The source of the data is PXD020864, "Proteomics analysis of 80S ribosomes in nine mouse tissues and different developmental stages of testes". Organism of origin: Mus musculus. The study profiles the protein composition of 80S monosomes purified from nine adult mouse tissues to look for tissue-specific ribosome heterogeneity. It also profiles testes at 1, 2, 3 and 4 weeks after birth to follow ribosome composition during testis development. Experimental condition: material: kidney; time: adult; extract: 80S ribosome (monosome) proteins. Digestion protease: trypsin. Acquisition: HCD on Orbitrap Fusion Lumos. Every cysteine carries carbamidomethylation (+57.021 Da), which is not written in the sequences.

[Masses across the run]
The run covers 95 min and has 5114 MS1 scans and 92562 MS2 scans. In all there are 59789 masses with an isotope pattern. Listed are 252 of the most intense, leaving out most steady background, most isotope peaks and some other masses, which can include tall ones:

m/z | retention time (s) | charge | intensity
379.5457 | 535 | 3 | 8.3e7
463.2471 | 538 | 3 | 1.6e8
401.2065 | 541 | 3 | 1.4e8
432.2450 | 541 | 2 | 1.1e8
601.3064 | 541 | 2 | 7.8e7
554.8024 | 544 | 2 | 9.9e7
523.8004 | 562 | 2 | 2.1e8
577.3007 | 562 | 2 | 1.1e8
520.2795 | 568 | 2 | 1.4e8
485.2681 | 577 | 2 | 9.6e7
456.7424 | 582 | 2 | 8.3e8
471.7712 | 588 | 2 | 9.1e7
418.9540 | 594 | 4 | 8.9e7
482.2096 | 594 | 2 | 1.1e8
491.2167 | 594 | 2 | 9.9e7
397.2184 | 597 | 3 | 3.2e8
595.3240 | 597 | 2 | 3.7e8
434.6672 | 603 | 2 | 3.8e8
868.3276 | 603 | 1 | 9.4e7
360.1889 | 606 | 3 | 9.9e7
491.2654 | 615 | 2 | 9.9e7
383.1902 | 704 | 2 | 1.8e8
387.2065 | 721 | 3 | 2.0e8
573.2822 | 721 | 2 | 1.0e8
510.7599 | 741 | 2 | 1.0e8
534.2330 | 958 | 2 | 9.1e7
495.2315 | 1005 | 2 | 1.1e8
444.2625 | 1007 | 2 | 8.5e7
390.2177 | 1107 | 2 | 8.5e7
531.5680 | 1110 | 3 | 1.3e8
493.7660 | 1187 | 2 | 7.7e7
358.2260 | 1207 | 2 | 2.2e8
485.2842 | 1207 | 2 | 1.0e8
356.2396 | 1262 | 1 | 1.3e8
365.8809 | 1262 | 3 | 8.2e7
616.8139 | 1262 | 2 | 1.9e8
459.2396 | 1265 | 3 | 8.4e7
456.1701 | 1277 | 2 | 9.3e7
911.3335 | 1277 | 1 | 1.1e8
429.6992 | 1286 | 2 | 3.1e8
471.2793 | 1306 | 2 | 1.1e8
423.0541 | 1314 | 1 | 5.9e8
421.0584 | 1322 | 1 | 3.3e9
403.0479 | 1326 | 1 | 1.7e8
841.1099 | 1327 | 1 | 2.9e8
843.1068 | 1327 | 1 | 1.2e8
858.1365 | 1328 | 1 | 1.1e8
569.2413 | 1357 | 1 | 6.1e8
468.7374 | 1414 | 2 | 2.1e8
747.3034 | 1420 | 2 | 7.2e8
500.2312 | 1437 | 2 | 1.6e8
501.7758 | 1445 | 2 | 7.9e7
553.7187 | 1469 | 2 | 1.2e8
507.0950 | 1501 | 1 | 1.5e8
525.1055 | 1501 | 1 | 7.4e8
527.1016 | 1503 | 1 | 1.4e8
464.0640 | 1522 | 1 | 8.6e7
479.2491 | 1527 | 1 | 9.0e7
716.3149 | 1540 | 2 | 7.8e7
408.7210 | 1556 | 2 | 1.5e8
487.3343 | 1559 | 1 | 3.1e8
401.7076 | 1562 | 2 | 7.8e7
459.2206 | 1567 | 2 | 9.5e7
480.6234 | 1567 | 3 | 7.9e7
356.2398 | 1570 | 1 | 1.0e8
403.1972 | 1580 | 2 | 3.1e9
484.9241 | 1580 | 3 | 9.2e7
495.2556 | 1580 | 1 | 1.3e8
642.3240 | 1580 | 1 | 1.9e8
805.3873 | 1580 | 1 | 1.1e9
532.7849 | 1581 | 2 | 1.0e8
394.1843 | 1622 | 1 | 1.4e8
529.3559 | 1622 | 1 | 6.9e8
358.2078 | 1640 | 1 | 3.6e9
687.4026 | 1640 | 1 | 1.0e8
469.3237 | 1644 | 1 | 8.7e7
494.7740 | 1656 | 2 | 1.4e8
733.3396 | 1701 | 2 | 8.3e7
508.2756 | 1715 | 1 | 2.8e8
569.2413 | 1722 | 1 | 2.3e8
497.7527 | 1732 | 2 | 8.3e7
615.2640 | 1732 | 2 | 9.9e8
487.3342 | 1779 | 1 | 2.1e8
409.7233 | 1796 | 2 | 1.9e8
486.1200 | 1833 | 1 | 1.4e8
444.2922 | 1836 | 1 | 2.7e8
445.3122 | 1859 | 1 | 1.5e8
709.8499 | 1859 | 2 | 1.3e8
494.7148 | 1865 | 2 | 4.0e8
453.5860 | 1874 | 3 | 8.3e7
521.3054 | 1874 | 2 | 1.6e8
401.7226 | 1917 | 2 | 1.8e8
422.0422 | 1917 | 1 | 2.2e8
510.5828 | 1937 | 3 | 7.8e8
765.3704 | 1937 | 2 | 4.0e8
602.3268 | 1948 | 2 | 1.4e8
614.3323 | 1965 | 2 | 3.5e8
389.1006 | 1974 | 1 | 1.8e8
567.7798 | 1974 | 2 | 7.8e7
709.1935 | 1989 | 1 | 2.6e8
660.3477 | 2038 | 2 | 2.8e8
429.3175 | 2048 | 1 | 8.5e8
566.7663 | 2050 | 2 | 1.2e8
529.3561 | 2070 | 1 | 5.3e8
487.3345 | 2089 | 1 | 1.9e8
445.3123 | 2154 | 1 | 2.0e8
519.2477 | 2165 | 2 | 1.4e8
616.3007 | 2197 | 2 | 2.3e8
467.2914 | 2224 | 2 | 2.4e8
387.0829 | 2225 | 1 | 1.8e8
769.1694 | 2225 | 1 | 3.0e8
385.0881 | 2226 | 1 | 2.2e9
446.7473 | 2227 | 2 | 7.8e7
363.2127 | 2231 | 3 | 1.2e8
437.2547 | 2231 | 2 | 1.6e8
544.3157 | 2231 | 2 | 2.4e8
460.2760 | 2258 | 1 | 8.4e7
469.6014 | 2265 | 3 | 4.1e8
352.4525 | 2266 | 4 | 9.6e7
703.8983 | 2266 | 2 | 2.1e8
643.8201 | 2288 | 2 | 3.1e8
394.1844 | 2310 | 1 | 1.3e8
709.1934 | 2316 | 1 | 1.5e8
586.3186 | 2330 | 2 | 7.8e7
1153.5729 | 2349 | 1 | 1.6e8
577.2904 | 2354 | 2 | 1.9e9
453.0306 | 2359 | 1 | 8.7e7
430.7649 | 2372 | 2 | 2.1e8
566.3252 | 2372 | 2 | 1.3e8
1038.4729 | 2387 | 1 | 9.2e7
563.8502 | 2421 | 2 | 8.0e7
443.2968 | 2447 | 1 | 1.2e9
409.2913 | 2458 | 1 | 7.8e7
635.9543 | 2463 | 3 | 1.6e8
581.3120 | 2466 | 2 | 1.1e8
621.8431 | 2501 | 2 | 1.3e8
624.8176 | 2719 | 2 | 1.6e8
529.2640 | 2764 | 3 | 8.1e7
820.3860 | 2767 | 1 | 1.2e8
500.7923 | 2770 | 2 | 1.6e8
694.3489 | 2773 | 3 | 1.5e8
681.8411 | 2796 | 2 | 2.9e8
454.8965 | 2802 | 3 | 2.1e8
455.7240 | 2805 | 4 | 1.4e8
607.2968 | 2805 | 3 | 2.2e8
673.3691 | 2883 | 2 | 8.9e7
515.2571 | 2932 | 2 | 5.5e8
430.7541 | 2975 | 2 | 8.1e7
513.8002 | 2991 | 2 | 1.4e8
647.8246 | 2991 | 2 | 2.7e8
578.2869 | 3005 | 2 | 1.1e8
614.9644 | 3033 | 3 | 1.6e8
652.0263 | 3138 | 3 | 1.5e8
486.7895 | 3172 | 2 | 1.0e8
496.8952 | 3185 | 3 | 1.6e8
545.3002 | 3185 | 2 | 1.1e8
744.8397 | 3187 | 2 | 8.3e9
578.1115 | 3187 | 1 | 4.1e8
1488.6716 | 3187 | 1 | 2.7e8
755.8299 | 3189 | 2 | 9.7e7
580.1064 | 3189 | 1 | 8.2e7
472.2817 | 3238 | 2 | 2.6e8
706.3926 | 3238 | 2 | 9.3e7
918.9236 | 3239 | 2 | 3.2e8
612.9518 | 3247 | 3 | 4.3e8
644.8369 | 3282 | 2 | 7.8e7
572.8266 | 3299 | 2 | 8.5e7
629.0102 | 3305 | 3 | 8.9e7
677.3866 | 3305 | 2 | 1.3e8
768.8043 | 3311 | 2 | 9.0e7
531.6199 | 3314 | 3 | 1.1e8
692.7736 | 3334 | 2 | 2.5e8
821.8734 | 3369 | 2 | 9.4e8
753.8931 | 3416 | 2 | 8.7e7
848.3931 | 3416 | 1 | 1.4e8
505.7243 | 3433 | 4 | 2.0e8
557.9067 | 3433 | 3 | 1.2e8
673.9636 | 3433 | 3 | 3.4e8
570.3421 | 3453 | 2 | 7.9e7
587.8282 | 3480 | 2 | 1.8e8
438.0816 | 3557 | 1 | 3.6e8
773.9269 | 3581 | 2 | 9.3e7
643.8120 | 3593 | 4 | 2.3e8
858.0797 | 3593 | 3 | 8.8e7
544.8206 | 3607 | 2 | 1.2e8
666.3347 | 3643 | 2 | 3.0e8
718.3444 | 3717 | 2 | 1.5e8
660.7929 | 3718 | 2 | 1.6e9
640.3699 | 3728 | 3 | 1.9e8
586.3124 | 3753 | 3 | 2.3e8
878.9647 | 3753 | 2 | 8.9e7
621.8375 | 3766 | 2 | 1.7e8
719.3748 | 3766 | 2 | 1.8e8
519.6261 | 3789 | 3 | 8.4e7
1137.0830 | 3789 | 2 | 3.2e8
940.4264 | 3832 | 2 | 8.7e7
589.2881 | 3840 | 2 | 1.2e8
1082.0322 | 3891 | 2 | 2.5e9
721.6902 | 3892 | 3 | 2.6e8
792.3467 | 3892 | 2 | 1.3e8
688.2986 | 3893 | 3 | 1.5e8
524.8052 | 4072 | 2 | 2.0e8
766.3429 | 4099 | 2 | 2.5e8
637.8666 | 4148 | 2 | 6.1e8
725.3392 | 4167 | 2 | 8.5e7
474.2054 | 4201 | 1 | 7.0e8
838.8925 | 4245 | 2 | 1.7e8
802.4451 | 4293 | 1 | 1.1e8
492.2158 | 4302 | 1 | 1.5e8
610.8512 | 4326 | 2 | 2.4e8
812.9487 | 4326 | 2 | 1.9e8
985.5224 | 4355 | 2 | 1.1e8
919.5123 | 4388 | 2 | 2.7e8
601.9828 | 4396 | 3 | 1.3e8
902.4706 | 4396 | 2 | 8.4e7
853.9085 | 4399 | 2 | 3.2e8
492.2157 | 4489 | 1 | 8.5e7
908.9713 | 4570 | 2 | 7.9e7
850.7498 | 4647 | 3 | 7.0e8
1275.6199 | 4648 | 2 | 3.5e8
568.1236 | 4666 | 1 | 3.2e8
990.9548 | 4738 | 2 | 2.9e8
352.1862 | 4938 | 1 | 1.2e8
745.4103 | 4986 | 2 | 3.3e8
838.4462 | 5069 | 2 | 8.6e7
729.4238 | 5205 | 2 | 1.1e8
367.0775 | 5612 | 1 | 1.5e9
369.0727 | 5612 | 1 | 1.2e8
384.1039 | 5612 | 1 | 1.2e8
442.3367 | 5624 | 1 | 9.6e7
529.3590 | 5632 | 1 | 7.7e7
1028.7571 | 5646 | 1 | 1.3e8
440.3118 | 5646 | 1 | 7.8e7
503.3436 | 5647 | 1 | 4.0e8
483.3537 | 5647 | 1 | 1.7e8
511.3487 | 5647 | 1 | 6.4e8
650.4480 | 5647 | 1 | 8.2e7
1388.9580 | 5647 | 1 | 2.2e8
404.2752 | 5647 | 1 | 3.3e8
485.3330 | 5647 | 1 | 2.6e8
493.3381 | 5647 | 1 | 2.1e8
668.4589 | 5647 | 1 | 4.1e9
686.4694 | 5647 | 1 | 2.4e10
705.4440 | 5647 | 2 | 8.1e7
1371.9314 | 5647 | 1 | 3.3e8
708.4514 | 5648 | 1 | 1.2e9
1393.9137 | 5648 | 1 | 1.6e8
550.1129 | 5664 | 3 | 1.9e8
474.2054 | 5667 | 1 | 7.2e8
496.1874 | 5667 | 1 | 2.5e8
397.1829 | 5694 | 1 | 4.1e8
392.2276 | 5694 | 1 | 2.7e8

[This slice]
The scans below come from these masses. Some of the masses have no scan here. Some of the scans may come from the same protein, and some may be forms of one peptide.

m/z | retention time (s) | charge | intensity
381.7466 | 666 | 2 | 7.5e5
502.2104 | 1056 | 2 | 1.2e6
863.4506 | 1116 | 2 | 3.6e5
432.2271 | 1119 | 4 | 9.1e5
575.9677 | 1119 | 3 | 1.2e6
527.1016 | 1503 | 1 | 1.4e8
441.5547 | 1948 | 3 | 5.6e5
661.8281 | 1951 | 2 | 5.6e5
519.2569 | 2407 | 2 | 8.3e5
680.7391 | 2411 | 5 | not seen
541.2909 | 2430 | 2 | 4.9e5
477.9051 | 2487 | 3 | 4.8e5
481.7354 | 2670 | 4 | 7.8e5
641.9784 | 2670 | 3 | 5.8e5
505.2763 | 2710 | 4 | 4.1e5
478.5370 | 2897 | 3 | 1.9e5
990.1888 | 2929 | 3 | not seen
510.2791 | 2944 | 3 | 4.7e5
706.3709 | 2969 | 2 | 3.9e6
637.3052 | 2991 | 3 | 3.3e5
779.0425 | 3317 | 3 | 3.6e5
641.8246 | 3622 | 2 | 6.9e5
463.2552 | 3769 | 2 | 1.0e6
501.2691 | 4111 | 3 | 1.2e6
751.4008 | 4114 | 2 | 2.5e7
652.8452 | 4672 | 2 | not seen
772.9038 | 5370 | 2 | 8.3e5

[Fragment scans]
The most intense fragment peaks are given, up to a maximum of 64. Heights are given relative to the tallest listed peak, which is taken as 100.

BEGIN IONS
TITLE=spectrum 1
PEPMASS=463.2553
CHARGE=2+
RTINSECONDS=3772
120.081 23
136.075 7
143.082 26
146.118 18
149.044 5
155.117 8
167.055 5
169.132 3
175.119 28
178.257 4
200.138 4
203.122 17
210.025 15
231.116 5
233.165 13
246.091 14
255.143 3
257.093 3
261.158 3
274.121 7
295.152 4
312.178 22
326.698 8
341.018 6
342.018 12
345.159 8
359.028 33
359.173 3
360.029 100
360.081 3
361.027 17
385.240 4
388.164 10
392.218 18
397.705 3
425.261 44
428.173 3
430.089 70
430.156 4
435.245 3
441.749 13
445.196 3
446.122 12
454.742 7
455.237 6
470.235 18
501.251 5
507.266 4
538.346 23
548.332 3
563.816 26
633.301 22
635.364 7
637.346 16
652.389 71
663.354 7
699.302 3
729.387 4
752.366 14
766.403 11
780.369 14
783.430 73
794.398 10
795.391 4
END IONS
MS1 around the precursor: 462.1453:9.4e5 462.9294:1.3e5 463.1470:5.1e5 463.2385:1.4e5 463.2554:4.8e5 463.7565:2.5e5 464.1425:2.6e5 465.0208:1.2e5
Hits: {"VCQLIHR": "strong"}
From: HEAT repeat-containing protein 6 (Heatr6, Q6P1G0)
Ions assigned: y1 at 175.119; y2-NH3 at 295.152; y2 at 312.178; b3 at 388.164; y3 at 425.261; precursor-NH3++ at 454.742; b4 at 501.251; y4 at 538.346

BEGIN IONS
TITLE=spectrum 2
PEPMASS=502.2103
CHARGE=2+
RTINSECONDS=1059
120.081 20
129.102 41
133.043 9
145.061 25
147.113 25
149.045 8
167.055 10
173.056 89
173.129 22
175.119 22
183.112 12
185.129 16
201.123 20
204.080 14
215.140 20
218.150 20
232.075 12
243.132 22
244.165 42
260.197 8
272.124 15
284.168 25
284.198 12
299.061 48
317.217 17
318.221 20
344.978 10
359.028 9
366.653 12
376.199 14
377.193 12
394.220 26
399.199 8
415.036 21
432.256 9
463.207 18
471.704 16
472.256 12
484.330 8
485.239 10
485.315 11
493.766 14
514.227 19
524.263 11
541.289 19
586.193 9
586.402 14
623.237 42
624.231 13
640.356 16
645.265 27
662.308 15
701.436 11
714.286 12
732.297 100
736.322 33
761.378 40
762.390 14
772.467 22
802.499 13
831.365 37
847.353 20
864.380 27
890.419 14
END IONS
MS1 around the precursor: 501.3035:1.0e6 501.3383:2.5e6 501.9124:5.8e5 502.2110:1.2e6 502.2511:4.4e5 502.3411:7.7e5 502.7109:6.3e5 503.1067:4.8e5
Hits: {"(carb)-EVSMDDHK": "strong"}
From: Sodium/potassium-transporting ATPase subunit alpha-1 (Atp1a1, Q8VDN2)
Ions assigned: y1-H2O at 129.102; a1 at 145.061; y1 at 147.113; b1 at 173.056; b2 at 272.124; y6++ at 366.653; y3 at 399.199; y4 at 514.227; y5 at 645.265; y6-H2O at 714.286; y6 at 732.297; y7 at 831.365

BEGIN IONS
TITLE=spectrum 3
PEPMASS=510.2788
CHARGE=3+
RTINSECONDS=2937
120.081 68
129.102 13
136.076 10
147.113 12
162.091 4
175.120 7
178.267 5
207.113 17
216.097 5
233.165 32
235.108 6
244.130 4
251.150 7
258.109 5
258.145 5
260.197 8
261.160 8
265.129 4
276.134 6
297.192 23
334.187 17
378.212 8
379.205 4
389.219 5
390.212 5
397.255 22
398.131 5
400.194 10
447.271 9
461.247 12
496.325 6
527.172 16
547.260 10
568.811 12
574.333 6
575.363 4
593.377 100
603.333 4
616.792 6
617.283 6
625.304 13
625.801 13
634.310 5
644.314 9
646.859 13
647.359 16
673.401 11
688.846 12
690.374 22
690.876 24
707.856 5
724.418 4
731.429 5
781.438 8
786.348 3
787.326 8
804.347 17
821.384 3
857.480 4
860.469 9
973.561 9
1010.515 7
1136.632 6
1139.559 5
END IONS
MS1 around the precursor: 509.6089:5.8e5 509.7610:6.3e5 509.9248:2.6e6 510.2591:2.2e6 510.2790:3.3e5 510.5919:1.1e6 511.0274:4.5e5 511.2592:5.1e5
Hits: {"TAIQHAYGLLASQR": "strong"}
From: Two pore calcium channel protein 1 (Tpcn1, Q9EQJ0)
Ions assigned: imm. Y at 136.076; y1 at 175.120; y3 at 390.212; y4 at 461.247; y5 at 574.333

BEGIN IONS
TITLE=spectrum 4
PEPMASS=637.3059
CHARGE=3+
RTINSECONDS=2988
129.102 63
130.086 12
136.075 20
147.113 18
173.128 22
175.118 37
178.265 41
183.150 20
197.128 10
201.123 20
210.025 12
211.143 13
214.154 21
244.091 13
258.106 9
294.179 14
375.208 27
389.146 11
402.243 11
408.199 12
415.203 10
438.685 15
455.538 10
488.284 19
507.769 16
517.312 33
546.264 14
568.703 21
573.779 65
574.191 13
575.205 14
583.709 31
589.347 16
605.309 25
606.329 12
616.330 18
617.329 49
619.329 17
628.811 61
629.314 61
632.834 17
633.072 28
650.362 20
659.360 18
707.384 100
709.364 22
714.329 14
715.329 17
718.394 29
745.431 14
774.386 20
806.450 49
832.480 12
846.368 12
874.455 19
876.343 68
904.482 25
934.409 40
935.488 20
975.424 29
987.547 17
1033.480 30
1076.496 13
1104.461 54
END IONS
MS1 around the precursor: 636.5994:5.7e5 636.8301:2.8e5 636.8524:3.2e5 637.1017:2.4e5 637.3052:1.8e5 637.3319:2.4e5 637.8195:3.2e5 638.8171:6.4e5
Hits: {"EREQMSDVEVGTFVQR": "strong"}
From: Enoyl-CoA hydratase domain-containing protein 2, mitochondrial (Echdc2, Q3TLP5)
Ions assigned: y1 at 175.118; internal EQM at 389.146; y3 at 402.243; b7++ at 438.685; y5 at 650.362; y6 at 707.384; y7 at 806.450; b7 at 876.343; y8 at 935.488; b8 at 975.424; b9 at 1104.461

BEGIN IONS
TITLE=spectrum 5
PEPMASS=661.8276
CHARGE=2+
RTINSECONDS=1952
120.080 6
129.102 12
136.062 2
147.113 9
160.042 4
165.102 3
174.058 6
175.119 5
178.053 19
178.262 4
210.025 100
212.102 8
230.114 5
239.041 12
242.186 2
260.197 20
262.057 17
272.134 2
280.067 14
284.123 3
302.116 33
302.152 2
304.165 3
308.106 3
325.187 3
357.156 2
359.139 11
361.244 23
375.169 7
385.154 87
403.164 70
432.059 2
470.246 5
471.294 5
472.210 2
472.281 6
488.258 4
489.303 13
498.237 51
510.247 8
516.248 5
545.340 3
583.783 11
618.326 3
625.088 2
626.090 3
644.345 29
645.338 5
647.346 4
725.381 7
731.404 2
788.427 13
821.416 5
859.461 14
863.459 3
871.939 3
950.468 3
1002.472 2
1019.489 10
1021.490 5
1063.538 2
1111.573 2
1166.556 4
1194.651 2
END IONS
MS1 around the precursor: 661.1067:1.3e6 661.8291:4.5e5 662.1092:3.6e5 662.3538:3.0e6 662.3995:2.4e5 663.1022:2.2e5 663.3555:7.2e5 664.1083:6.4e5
Hits: {"GVFCAGADLKER": "strong"}
From: Enoyl-CoA hydratase domain-containing protein 2, mitochondrial (Echdc2, Q3TLP5)
Ions assigned: imm. F at 120.080; a2 at 129.102; y1 at 175.119; b3 at 304.165; b10++ at 510.247; y4 at 545.340; y10++ at 583.783; y6 at 731.404; y7 at 788.427; y8 at 859.461; b10-NH3 at 1002.472; b10 at 1019.489; y10 at 1166.556

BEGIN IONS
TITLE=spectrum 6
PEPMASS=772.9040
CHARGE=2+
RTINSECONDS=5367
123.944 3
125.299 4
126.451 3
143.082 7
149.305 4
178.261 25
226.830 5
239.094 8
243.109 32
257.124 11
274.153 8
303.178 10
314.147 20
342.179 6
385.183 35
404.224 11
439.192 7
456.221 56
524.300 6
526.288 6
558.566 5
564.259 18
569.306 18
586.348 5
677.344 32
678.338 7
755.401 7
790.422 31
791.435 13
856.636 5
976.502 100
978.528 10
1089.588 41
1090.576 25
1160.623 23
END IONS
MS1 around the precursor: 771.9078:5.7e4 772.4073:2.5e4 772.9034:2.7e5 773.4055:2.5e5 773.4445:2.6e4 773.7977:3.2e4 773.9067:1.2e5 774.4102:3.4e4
Hits: {"(carb)-VNQAIWLLCTGAR": "strong"}
From: Small ribosomal subunit protein uS7 (Rps5, P97461)
Ions assigned: b1 at 143.082; internal NQ at 243.109; b2 at 257.124; y3 at 303.178; internal NQA at 314.147; b3 at 385.183; y4 at 404.224; b4-NH3 at 439.192; b4 at 456.221; y5 at 564.259; b5 at 569.306; y6 at 677.344; y7 at 790.422; y8 at 976.502; y9 at 1089.588; y10 at 1160.623

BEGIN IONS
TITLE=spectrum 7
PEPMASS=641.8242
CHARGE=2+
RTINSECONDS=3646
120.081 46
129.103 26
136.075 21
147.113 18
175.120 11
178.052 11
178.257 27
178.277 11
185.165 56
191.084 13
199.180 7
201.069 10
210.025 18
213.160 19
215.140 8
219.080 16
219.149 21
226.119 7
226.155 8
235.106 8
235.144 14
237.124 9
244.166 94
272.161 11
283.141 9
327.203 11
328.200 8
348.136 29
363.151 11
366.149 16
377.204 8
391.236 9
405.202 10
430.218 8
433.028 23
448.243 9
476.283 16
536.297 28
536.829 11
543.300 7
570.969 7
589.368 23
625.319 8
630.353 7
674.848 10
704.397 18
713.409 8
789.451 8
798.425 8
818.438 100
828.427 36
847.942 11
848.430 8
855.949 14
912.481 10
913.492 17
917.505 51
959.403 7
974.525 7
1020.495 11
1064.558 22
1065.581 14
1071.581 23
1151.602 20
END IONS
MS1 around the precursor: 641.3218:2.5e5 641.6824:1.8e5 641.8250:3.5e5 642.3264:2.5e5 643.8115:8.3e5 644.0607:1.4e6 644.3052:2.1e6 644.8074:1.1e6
Hits: {"MSFVNDLTVTR": "very strong"}
From: Adipocyte plasma membrane-associated protein (Apmap, Q9D7N9)
Ions assigned: imm. F at 120.081; y1 at 175.120; a2 at 191.084; b2-H2O at 201.069; b2 at 219.080; b3-H2O at 348.136; b3 at 366.149; y4 at 476.283; y5 at 589.368; y6 at 704.397; y7 at 818.438; y8 at 917.505; y10 at 1151.602

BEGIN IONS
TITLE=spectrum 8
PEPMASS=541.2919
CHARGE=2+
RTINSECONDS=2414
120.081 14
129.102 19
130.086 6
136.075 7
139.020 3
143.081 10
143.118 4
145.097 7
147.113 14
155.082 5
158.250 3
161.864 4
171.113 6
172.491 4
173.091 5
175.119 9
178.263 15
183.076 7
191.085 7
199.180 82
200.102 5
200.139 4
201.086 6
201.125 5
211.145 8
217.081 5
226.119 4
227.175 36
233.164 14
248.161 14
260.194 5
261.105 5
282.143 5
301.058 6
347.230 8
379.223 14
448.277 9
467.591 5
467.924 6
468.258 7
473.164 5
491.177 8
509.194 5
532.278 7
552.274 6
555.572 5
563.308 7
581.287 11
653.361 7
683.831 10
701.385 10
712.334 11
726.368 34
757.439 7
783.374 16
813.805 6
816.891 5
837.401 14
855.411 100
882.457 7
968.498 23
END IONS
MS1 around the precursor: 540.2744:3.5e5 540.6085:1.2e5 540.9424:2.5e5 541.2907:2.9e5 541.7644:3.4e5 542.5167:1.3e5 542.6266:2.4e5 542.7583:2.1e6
Hits: {"LLEYDTVTK": "very strong"}
From: Adipocyte plasma membrane-associated protein (Apmap, Q9D7N9)
Ions assigned: y1-H2O at 129.102; y1-NH3 at 130.086; imm. Y at 136.075; y1 at 147.113; a2 at 199.180; internal TV at 201.125; internal DT at 217.081; b2 at 227.175; y2 at 248.161; y3 at 347.230; y4 at 448.277; y5 at 563.308; y6 at 726.368; y7-H2O at 837.401; y7 at 855.411; y8 at 968.498

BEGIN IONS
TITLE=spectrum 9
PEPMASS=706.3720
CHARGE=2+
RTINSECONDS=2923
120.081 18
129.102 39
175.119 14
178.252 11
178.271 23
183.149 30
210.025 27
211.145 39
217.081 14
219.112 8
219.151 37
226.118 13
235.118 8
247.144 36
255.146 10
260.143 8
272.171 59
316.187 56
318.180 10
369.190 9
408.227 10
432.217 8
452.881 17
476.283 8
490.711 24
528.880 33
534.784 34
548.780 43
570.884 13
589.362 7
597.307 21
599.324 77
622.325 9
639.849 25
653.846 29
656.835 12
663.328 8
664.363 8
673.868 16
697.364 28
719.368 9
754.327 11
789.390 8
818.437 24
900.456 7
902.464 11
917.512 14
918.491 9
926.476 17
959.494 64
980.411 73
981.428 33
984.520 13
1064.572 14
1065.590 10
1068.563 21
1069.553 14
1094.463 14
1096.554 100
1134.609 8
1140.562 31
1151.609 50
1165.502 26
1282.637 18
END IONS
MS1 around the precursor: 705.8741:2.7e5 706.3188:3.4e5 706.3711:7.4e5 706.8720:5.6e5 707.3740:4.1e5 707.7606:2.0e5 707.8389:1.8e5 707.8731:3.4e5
Hits: {"KMSFVNDLTVTR at M+1": "strong"}
From: Adipocyte plasma membrane-associated protein (Apmap, Q9D7N9)
Ions assigned: imm. F at 120.081; y1 at 175.119; b2 at 260.143; y4 at 476.283; y5 at 589.362; precursor-NH3++ at 697.364; y7 at 818.437; y8 at 917.512; y9 at 1064.572; y10 at 1151.609; y11 at 1282.637

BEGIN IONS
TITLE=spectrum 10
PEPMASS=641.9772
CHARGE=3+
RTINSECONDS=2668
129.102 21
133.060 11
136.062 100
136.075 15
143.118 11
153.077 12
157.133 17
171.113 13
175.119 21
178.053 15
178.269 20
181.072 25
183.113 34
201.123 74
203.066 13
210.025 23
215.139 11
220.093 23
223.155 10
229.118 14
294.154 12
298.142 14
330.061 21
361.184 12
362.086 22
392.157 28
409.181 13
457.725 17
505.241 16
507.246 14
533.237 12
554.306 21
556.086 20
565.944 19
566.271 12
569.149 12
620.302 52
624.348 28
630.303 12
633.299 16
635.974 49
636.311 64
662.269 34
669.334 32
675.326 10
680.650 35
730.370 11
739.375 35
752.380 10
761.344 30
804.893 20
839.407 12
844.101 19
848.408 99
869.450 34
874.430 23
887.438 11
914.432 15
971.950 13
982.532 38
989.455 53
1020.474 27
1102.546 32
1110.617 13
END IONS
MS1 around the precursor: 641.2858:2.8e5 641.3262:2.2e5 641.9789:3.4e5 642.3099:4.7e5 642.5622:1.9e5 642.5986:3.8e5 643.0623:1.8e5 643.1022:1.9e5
Hits: {"EVSMDDHKLSLDELHR": "very strong"}
From: Sodium/potassium-transporting ATPase subunit alpha-1 (Atp1a1, Q8VDN2)
Ions assigned: y1 at 175.119; a2 at 201.123; b2 at 229.118; b3-H2O at 298.142; y4 at 554.306; y14+++ at 565.944; y10++ at 624.348; precursor-H2O+++ at 635.974; precursor-NH3+++ at 636.311; y5 at 669.334; y12-H2O++ at 730.370; y12++ at 739.375; y13++ at 804.893; y14-H2O++ at 839.407; y14++ at 848.408; y7 at 869.450; y8 at 982.532; y9 at 1110.617

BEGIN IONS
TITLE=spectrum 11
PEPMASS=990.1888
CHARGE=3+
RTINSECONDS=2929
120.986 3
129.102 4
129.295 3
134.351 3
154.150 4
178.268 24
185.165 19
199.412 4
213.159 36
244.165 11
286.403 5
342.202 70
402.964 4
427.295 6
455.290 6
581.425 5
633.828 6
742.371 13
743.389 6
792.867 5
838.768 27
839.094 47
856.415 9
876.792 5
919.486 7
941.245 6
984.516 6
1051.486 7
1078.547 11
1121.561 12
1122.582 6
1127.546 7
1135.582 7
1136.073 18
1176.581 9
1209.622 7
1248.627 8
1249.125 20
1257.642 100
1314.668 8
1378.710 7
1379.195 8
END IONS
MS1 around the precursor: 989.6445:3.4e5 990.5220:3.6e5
Hits: {"IVEIPFNSTNKYQLSIHKNPNASEPK": "strong"}
From: Sodium/potassium-transporting ATPase subunit alpha-1 (Atp1a1, Q8VDN2)
Ions assigned: y1-H2O at 129.102; a2 at 185.165; b2 at 213.159; y2 at 244.165; b3 at 342.202; b4 at 455.290; y7 at 742.371; y8 at 856.415; y9 at 984.516; y19++ at 1078.547; y10 at 1121.561; y20++ at 1135.582; y22-H2O++ at 1248.627; y22-NH3++ at 1249.125; y22++ at 1257.642; y24++ at 1378.710

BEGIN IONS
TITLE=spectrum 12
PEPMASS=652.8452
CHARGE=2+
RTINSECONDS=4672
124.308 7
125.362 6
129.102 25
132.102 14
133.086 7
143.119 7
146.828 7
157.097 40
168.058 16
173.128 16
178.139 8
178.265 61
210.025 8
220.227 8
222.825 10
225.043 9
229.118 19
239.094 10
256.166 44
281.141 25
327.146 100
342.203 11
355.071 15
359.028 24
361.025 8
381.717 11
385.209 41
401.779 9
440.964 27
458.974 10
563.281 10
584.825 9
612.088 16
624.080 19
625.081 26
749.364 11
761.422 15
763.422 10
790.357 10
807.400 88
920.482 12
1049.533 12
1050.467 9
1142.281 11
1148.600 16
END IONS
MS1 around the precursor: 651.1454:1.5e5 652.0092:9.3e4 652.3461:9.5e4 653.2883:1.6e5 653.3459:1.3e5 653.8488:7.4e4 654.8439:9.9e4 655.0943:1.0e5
Hits: {"(carb)-IVEIPFNSTNK": "strong"}
From: Sodium/potassium-transporting ATPase subunit alpha-1 (Atp1a1, Q8VDN2)
Ions assigned: a1 at 129.102; b1 at 157.097; b2 at 256.166; internal VEI at 342.203; b3 at 385.209; y5 at 563.281; y7 at 807.400; y8 at 920.482; y9 at 1049.533; y10 at 1148.600

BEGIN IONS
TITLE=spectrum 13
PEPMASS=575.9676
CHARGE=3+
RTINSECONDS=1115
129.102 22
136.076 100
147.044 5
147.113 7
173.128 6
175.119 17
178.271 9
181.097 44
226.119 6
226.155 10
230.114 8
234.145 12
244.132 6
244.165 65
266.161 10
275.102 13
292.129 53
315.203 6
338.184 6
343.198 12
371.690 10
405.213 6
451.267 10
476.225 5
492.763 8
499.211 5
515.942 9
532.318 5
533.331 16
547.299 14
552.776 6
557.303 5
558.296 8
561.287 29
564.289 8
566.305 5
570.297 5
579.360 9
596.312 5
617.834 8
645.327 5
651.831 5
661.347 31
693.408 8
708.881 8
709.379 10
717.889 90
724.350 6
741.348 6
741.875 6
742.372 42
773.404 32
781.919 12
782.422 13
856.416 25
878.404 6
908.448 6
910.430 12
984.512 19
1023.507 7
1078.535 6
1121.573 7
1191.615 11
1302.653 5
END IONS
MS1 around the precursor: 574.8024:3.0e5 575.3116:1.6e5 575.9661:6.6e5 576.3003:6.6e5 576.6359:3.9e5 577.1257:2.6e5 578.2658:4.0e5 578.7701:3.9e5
Against scan 11, the neutral mass is about 1242.66 Da lighter. Shared peaks include that scan's y2, y7, y8 and y10.
Hits: {"YQLSIHKNPNASEPK": "very strong"}
From: Sodium/potassium-transporting ATPase subunit alpha-1 (Atp1a1, Q8VDN2)
Ions assigned: y1-H2O at 129.102; imm. Y at 136.076; y1 at 147.113; y2-H2O at 226.155; y2 at 244.165; internal HK at 266.161; b2-NH3 at 275.102; b2 at 292.129; internal SIH at 338.184; y7++ at 371.690; b3 at 405.213; internal LSIH at 451.267; b8++ at 492.763; internal PNASE at 499.211; y10-NH3++ at 552.776; y10++ at 561.287; precursor-NH3+++ at 570.297; y11++ at 617.834; y6 at 645.327; y12++ at 661.347; y13-H2O++ at 708.881; y13-NH3++ at 709.379; y13++ at 717.889; b13++ at 741.875; y7 at 742.372; y14-NH3++ at 773.404; y14++ at 781.919; y14++ isotope at 782.422; y8 at 856.416; y10 at 1121.573

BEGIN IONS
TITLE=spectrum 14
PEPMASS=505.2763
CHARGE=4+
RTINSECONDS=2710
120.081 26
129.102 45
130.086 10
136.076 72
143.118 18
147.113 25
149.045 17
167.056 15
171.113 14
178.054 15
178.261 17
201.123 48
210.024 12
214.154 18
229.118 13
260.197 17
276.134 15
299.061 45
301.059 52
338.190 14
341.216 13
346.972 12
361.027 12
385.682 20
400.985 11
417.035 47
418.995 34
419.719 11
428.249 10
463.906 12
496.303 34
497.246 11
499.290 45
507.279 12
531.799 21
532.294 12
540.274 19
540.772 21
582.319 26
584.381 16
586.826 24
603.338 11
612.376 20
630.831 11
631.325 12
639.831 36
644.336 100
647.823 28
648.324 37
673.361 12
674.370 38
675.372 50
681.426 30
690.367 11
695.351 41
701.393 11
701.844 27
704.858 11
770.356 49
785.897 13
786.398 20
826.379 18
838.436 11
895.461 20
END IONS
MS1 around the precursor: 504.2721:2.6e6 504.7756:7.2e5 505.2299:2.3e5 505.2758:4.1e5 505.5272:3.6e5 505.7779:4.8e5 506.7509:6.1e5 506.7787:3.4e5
Hits: {"AKLDALQDTGMNHHLLLK": "strong"}
From: Nucleobindin-2 (Nucb2, P81117)
Ions assigned: y1-H2O at 129.102; y1-NH3 at 130.086; y1 at 147.113; y2 at 260.197; b8-NH3++ at 419.719; b4 at 428.249; b5 at 499.290; y13+++ at 507.279; y9++ at 531.799; y10++ at 582.319; a6 at 584.381; b6 at 612.376; y11-H2O++ at 630.831; y11-NH3++ at 631.325; y11++ at 639.831; y12-NH3++ at 695.351; b8-NH3 at 838.436

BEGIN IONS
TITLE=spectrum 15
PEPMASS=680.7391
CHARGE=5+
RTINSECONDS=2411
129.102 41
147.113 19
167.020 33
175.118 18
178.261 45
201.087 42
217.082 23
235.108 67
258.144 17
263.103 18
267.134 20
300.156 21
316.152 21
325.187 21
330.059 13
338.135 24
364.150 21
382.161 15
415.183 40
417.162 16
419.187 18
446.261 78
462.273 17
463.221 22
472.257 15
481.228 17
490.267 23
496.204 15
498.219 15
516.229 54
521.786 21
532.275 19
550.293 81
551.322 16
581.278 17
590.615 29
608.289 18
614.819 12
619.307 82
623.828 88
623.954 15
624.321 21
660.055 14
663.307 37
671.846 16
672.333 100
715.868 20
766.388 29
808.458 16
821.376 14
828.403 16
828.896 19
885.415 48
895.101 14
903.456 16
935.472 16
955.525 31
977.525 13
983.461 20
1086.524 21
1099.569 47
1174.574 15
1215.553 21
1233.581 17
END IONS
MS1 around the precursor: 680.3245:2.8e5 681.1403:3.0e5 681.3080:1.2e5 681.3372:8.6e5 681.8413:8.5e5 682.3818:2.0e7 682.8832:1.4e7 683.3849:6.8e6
Hits: no reliable match

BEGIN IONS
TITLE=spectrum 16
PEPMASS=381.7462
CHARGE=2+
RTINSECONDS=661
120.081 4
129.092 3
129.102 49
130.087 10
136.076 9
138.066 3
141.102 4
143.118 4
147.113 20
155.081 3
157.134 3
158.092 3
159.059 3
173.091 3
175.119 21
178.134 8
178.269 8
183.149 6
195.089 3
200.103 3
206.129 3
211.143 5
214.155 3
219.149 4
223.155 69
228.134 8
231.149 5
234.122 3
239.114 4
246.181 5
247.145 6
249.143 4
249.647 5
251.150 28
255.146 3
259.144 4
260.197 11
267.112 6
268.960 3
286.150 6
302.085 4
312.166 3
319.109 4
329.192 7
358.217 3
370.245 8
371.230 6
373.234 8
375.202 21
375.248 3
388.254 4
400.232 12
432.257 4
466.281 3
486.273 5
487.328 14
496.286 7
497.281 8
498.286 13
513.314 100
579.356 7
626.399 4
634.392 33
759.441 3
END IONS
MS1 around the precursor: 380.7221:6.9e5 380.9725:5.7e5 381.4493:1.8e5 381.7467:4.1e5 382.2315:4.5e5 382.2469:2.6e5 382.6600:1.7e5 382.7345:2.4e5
Hits: no confident match

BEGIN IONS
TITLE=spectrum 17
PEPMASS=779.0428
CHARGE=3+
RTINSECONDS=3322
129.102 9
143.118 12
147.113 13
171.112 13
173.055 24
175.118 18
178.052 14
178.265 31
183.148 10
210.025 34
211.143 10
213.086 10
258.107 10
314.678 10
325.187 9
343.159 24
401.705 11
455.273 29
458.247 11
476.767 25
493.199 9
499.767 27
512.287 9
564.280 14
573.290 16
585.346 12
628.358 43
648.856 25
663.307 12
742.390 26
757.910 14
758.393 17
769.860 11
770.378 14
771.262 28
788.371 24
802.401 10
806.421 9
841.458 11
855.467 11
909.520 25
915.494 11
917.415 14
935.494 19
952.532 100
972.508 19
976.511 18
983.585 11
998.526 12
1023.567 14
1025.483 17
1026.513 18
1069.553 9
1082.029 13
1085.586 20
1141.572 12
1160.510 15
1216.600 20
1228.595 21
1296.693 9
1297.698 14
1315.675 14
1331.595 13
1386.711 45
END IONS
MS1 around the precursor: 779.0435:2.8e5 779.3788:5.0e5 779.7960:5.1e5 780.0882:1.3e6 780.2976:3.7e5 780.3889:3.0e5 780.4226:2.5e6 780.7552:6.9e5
Hits: {"(carb)-ELGLVNHAVAQNEEGNAAYHR": "weak"}
From: Enoyl-CoA hydratase domain-containing protein 2, mitochondrial (Echdc2, Q3TLP5), if the peptide is right
Ions assigned: b1 at 173.055; y1 at 175.118; b3 at 343.159; y7 at 788.371; b7 at 806.421; y8 at 917.415; b9 at 976.511; y19++ at 1025.483; y20++ at 1082.029; y10 at 1160.510

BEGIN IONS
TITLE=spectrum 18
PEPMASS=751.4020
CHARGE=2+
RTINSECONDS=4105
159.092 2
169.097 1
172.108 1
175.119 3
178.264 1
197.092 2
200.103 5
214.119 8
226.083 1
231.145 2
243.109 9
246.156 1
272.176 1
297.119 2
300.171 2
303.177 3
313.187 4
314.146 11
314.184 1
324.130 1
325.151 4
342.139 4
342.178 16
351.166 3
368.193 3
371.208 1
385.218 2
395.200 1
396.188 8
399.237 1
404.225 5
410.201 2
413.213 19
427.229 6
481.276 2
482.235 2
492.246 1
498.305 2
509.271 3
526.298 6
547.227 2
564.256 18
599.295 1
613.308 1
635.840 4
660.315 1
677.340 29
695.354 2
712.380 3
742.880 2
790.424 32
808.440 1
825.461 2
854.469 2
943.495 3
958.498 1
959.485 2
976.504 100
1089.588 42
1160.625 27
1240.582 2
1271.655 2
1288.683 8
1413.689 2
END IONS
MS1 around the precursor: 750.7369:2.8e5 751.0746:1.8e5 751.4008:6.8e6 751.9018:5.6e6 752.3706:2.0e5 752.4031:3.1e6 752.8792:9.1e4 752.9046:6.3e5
Relative to scan 6, this peptide measures about 43.00 Da lighter. Shared peaks include scan 6's y3, y4, y5, y6, y7, y8, y9 and y10. Moved by the same mass: scan 6's b2 to 214.119, b3 to 342.178, b4 to 413.213, b5 to 526.298.
Hits: {"VNQAIWLLCTGAR": "very strong"}
From: Small ribosomal subunit protein uS7 (Rps5, P97461)
Ions assigned: imm. W at 159.092; internal QA-CO at 172.108; y1 at 175.119; b2-NH3 at 197.092; internal QA at 200.103; b2 at 214.119; internal NQ at 243.109; y2 at 246.156; internal IW-CO at 272.176; internal IW at 300.171; y3 at 303.177; internal QAI at 313.187; internal NQA at 314.146; a3 at 314.184; b3-NH3 at 325.151; b3 at 342.178; internal AIW at 371.208; a4 at 385.218; b4-H2O at 395.200; b4-NH3 at 396.188; y4 at 404.225; b4 at 413.213; internal NQAI at 427.229; a5 at 498.305; b5-NH3 at 509.271; b5 at 526.298; y5-NH3 at 547.227; y5 at 564.256; y11-H2O++ at 635.840; y6-NH3 at 660.315; y6 at 677.340; b6-NH3 at 695.354; b6 at 712.380; y7 at 790.424; b7-NH3 at 808.440; b7 at 825.461; y8-H2O at 958.498; y8-NH3 at 959.485; y8 at 976.504; y9 at 1089.588; y10 at 1160.625; y11-NH3 at 1271.655; y11 at 1288.683

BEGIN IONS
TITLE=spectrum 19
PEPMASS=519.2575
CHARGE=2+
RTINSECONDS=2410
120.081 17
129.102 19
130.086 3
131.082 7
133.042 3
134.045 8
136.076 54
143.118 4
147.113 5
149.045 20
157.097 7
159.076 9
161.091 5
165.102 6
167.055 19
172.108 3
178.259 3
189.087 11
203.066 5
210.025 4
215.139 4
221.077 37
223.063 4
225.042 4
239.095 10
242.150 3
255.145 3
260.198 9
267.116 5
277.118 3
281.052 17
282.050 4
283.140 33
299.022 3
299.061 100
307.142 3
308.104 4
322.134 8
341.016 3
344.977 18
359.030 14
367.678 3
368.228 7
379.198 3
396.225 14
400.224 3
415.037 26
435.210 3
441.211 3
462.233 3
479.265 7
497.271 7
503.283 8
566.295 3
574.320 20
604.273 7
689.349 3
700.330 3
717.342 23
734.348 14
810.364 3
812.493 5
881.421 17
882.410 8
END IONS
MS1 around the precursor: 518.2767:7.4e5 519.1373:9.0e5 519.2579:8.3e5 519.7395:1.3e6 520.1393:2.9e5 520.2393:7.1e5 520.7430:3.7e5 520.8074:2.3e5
Relative to scan 5, this peptide measures about 285.14 Da lighter. Shifted by that mass, divided by the ion's charge: scan 5's y4 to 260.198 (y2 here), y7 to 503.283 (y5 here), y8 to 574.320 (y6 here), y10 to 881.421 (y8 here), y10++ to 441.211 (y8++ here).
Hits: {"GVFCAGADLK": "very strong"}
From: Enoyl-CoA hydratase domain-containing protein 2, mitochondrial (Echdc2, Q3TLP5)
Ions assigned: imm. F at 120.081; a2 at 129.102; y1-NH3 at 130.086; imm. C(cam) at 133.042; y1 at 147.113; b2 at 157.097; y2 at 260.198; y7++ at 367.678; y8++ at 441.211; y5 at 503.283; y6 at 574.320; y7 at 734.348; y8 at 881.421

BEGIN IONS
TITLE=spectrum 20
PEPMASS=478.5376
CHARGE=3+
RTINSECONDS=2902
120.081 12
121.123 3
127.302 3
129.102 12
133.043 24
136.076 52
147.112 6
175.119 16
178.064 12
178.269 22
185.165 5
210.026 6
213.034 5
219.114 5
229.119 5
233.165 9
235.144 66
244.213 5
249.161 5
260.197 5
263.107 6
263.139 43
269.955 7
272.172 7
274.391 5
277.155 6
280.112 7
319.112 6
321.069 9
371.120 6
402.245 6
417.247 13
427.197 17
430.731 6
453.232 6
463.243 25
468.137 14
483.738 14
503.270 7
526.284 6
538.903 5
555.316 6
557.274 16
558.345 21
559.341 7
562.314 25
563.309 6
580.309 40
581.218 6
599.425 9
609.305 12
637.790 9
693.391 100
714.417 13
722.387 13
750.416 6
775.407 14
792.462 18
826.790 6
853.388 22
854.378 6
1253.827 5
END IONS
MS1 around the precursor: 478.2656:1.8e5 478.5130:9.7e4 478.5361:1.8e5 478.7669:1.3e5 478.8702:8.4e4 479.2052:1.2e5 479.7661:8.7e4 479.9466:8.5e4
Hits: {"CCFLCMVCRK": "very strong"}
From: Cysteine and glycine-rich protein 2 (Csrp2, P97314)
Ions assigned: imm. F at 120.081; y1-H2O at 129.102; a1 at 133.043; y1 at 147.112; b2 at 321.069; y6++ at 427.197; y3 at 463.243; b3 at 468.137; y7++ at 483.738; y8++ at 557.274; y4 at 562.314; b4 at 581.218; y6 at 853.388

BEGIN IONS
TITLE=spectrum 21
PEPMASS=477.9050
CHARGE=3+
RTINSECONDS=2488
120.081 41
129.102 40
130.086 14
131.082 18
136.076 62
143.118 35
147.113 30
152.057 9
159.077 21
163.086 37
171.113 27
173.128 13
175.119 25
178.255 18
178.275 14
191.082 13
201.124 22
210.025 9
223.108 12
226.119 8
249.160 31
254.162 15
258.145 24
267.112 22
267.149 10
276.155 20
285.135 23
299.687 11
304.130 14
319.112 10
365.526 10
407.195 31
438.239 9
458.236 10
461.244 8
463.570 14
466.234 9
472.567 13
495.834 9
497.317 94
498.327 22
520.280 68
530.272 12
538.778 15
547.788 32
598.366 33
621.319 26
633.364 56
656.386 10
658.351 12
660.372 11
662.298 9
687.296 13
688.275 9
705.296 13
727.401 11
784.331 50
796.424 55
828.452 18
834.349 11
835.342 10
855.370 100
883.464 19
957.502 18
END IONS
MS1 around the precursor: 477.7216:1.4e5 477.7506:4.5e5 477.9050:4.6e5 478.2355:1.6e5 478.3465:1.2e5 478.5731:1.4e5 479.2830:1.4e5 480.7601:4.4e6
Hits: {"(carb)-FFHETETPRPK": "strong"}
From: NADH dehydrogenase [ubiquinone] 1 alpha subcomplex subunit 6 (Ndufa6, Q9CQZ5)
Ions assigned: imm. F at 120.081; y1-H2O at 129.102; y1-NH3 at 130.086; y1 at 147.113; a1 at 163.086; b1 at 191.082; y4++ at 249.160; y5++ at 299.687; y9+++ at 365.526; y4 at 497.317; y9-H2O++ at 538.778; y9++ at 547.788; y5 at 598.366; y10++ at 621.319; b5-H2O at 687.296; b5 at 705.296; y6 at 727.401; y7 at 828.452; b6 at 834.349; y8 at 957.502

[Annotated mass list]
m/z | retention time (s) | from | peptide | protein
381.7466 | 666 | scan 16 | no label | -
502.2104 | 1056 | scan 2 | (carb)-EVSMDDHK | Atp1a1
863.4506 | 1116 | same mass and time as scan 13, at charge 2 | YQLSIHKNPNASEPK | Atp1a1
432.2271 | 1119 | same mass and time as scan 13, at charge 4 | YQLSIHKNPNASEPK | Atp1a1
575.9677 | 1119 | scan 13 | YQLSIHKNPNASEPK | Atp1a1
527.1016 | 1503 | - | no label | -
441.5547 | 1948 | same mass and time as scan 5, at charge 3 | GVFCAGADLKER | Echdc2
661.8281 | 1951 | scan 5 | GVFCAGADLKER | Echdc2
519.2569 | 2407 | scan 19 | GVFCAGADLK | Echdc2
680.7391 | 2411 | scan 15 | no label | -
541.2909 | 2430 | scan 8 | LLEYDTVTK | Apmap
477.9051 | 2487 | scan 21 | (carb)-FFHETETPRPK | Ndufa6
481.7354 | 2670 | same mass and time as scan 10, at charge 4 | EVSMDDHKLSLDELHR | Atp1a1
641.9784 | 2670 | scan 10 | EVSMDDHKLSLDELHR | Atp1a1
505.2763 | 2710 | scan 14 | AKLDALQDTGMNHHLLLK | Nucb2
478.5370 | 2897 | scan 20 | CCFLCMVCRK | Csrp2
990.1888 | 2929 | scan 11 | IVEIPFNSTNKYQLSIHKNPNASEPK | Atp1a1
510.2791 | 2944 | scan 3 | TAIQHAYGLLASQR | Tpcn1
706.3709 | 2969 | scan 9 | KMSFVNDLTVTR at M+1 | Apmap
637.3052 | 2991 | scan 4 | EREQMSDVEVGTFVQR | Echdc2
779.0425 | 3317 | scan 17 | (carb)-ELGLVNHAVAQNEEGNAAYHR (only a guess) | Echdc2, if the peptide is right
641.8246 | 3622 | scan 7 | MSFVNDLTVTR | Apmap
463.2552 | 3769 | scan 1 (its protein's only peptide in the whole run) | VCQLIHR | Heatr6 (rests on one peptide)
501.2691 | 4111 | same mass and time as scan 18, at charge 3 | VNQAIWLLCTGAR | Rps5
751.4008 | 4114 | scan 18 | VNQAIWLLCTGAR | Rps5
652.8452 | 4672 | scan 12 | (carb)-IVEIPFNSTNK | Atp1a1
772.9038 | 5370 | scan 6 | (carb)-VNQAIWLLCTGAR | Rps5

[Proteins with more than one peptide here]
- Scans 2, 10, 11, 12 and 13: 5 peptides of Sodium/potassium-transporting ATPase subunit alpha-1 (Atp1a1, Q8VDN2). These scans cover residues 38-53 and 477-502 of its 1023 residues.
- Scans 4, 5 and 19: 3 peptides of Enoyl-CoA hydratase domain-containing protein 2, mitochondrial (Echdc2, Q3TLP5). These scans cover residues 92-117 of its 296 residues. Scan 17 may belong here too.
- Scans 7, 8 and 9: 3 peptides of Adipocyte plasma membrane-associated protein (Apmap, Q9D7N9). These scans cover residues 195-206 and 238-246 of its 415 residues.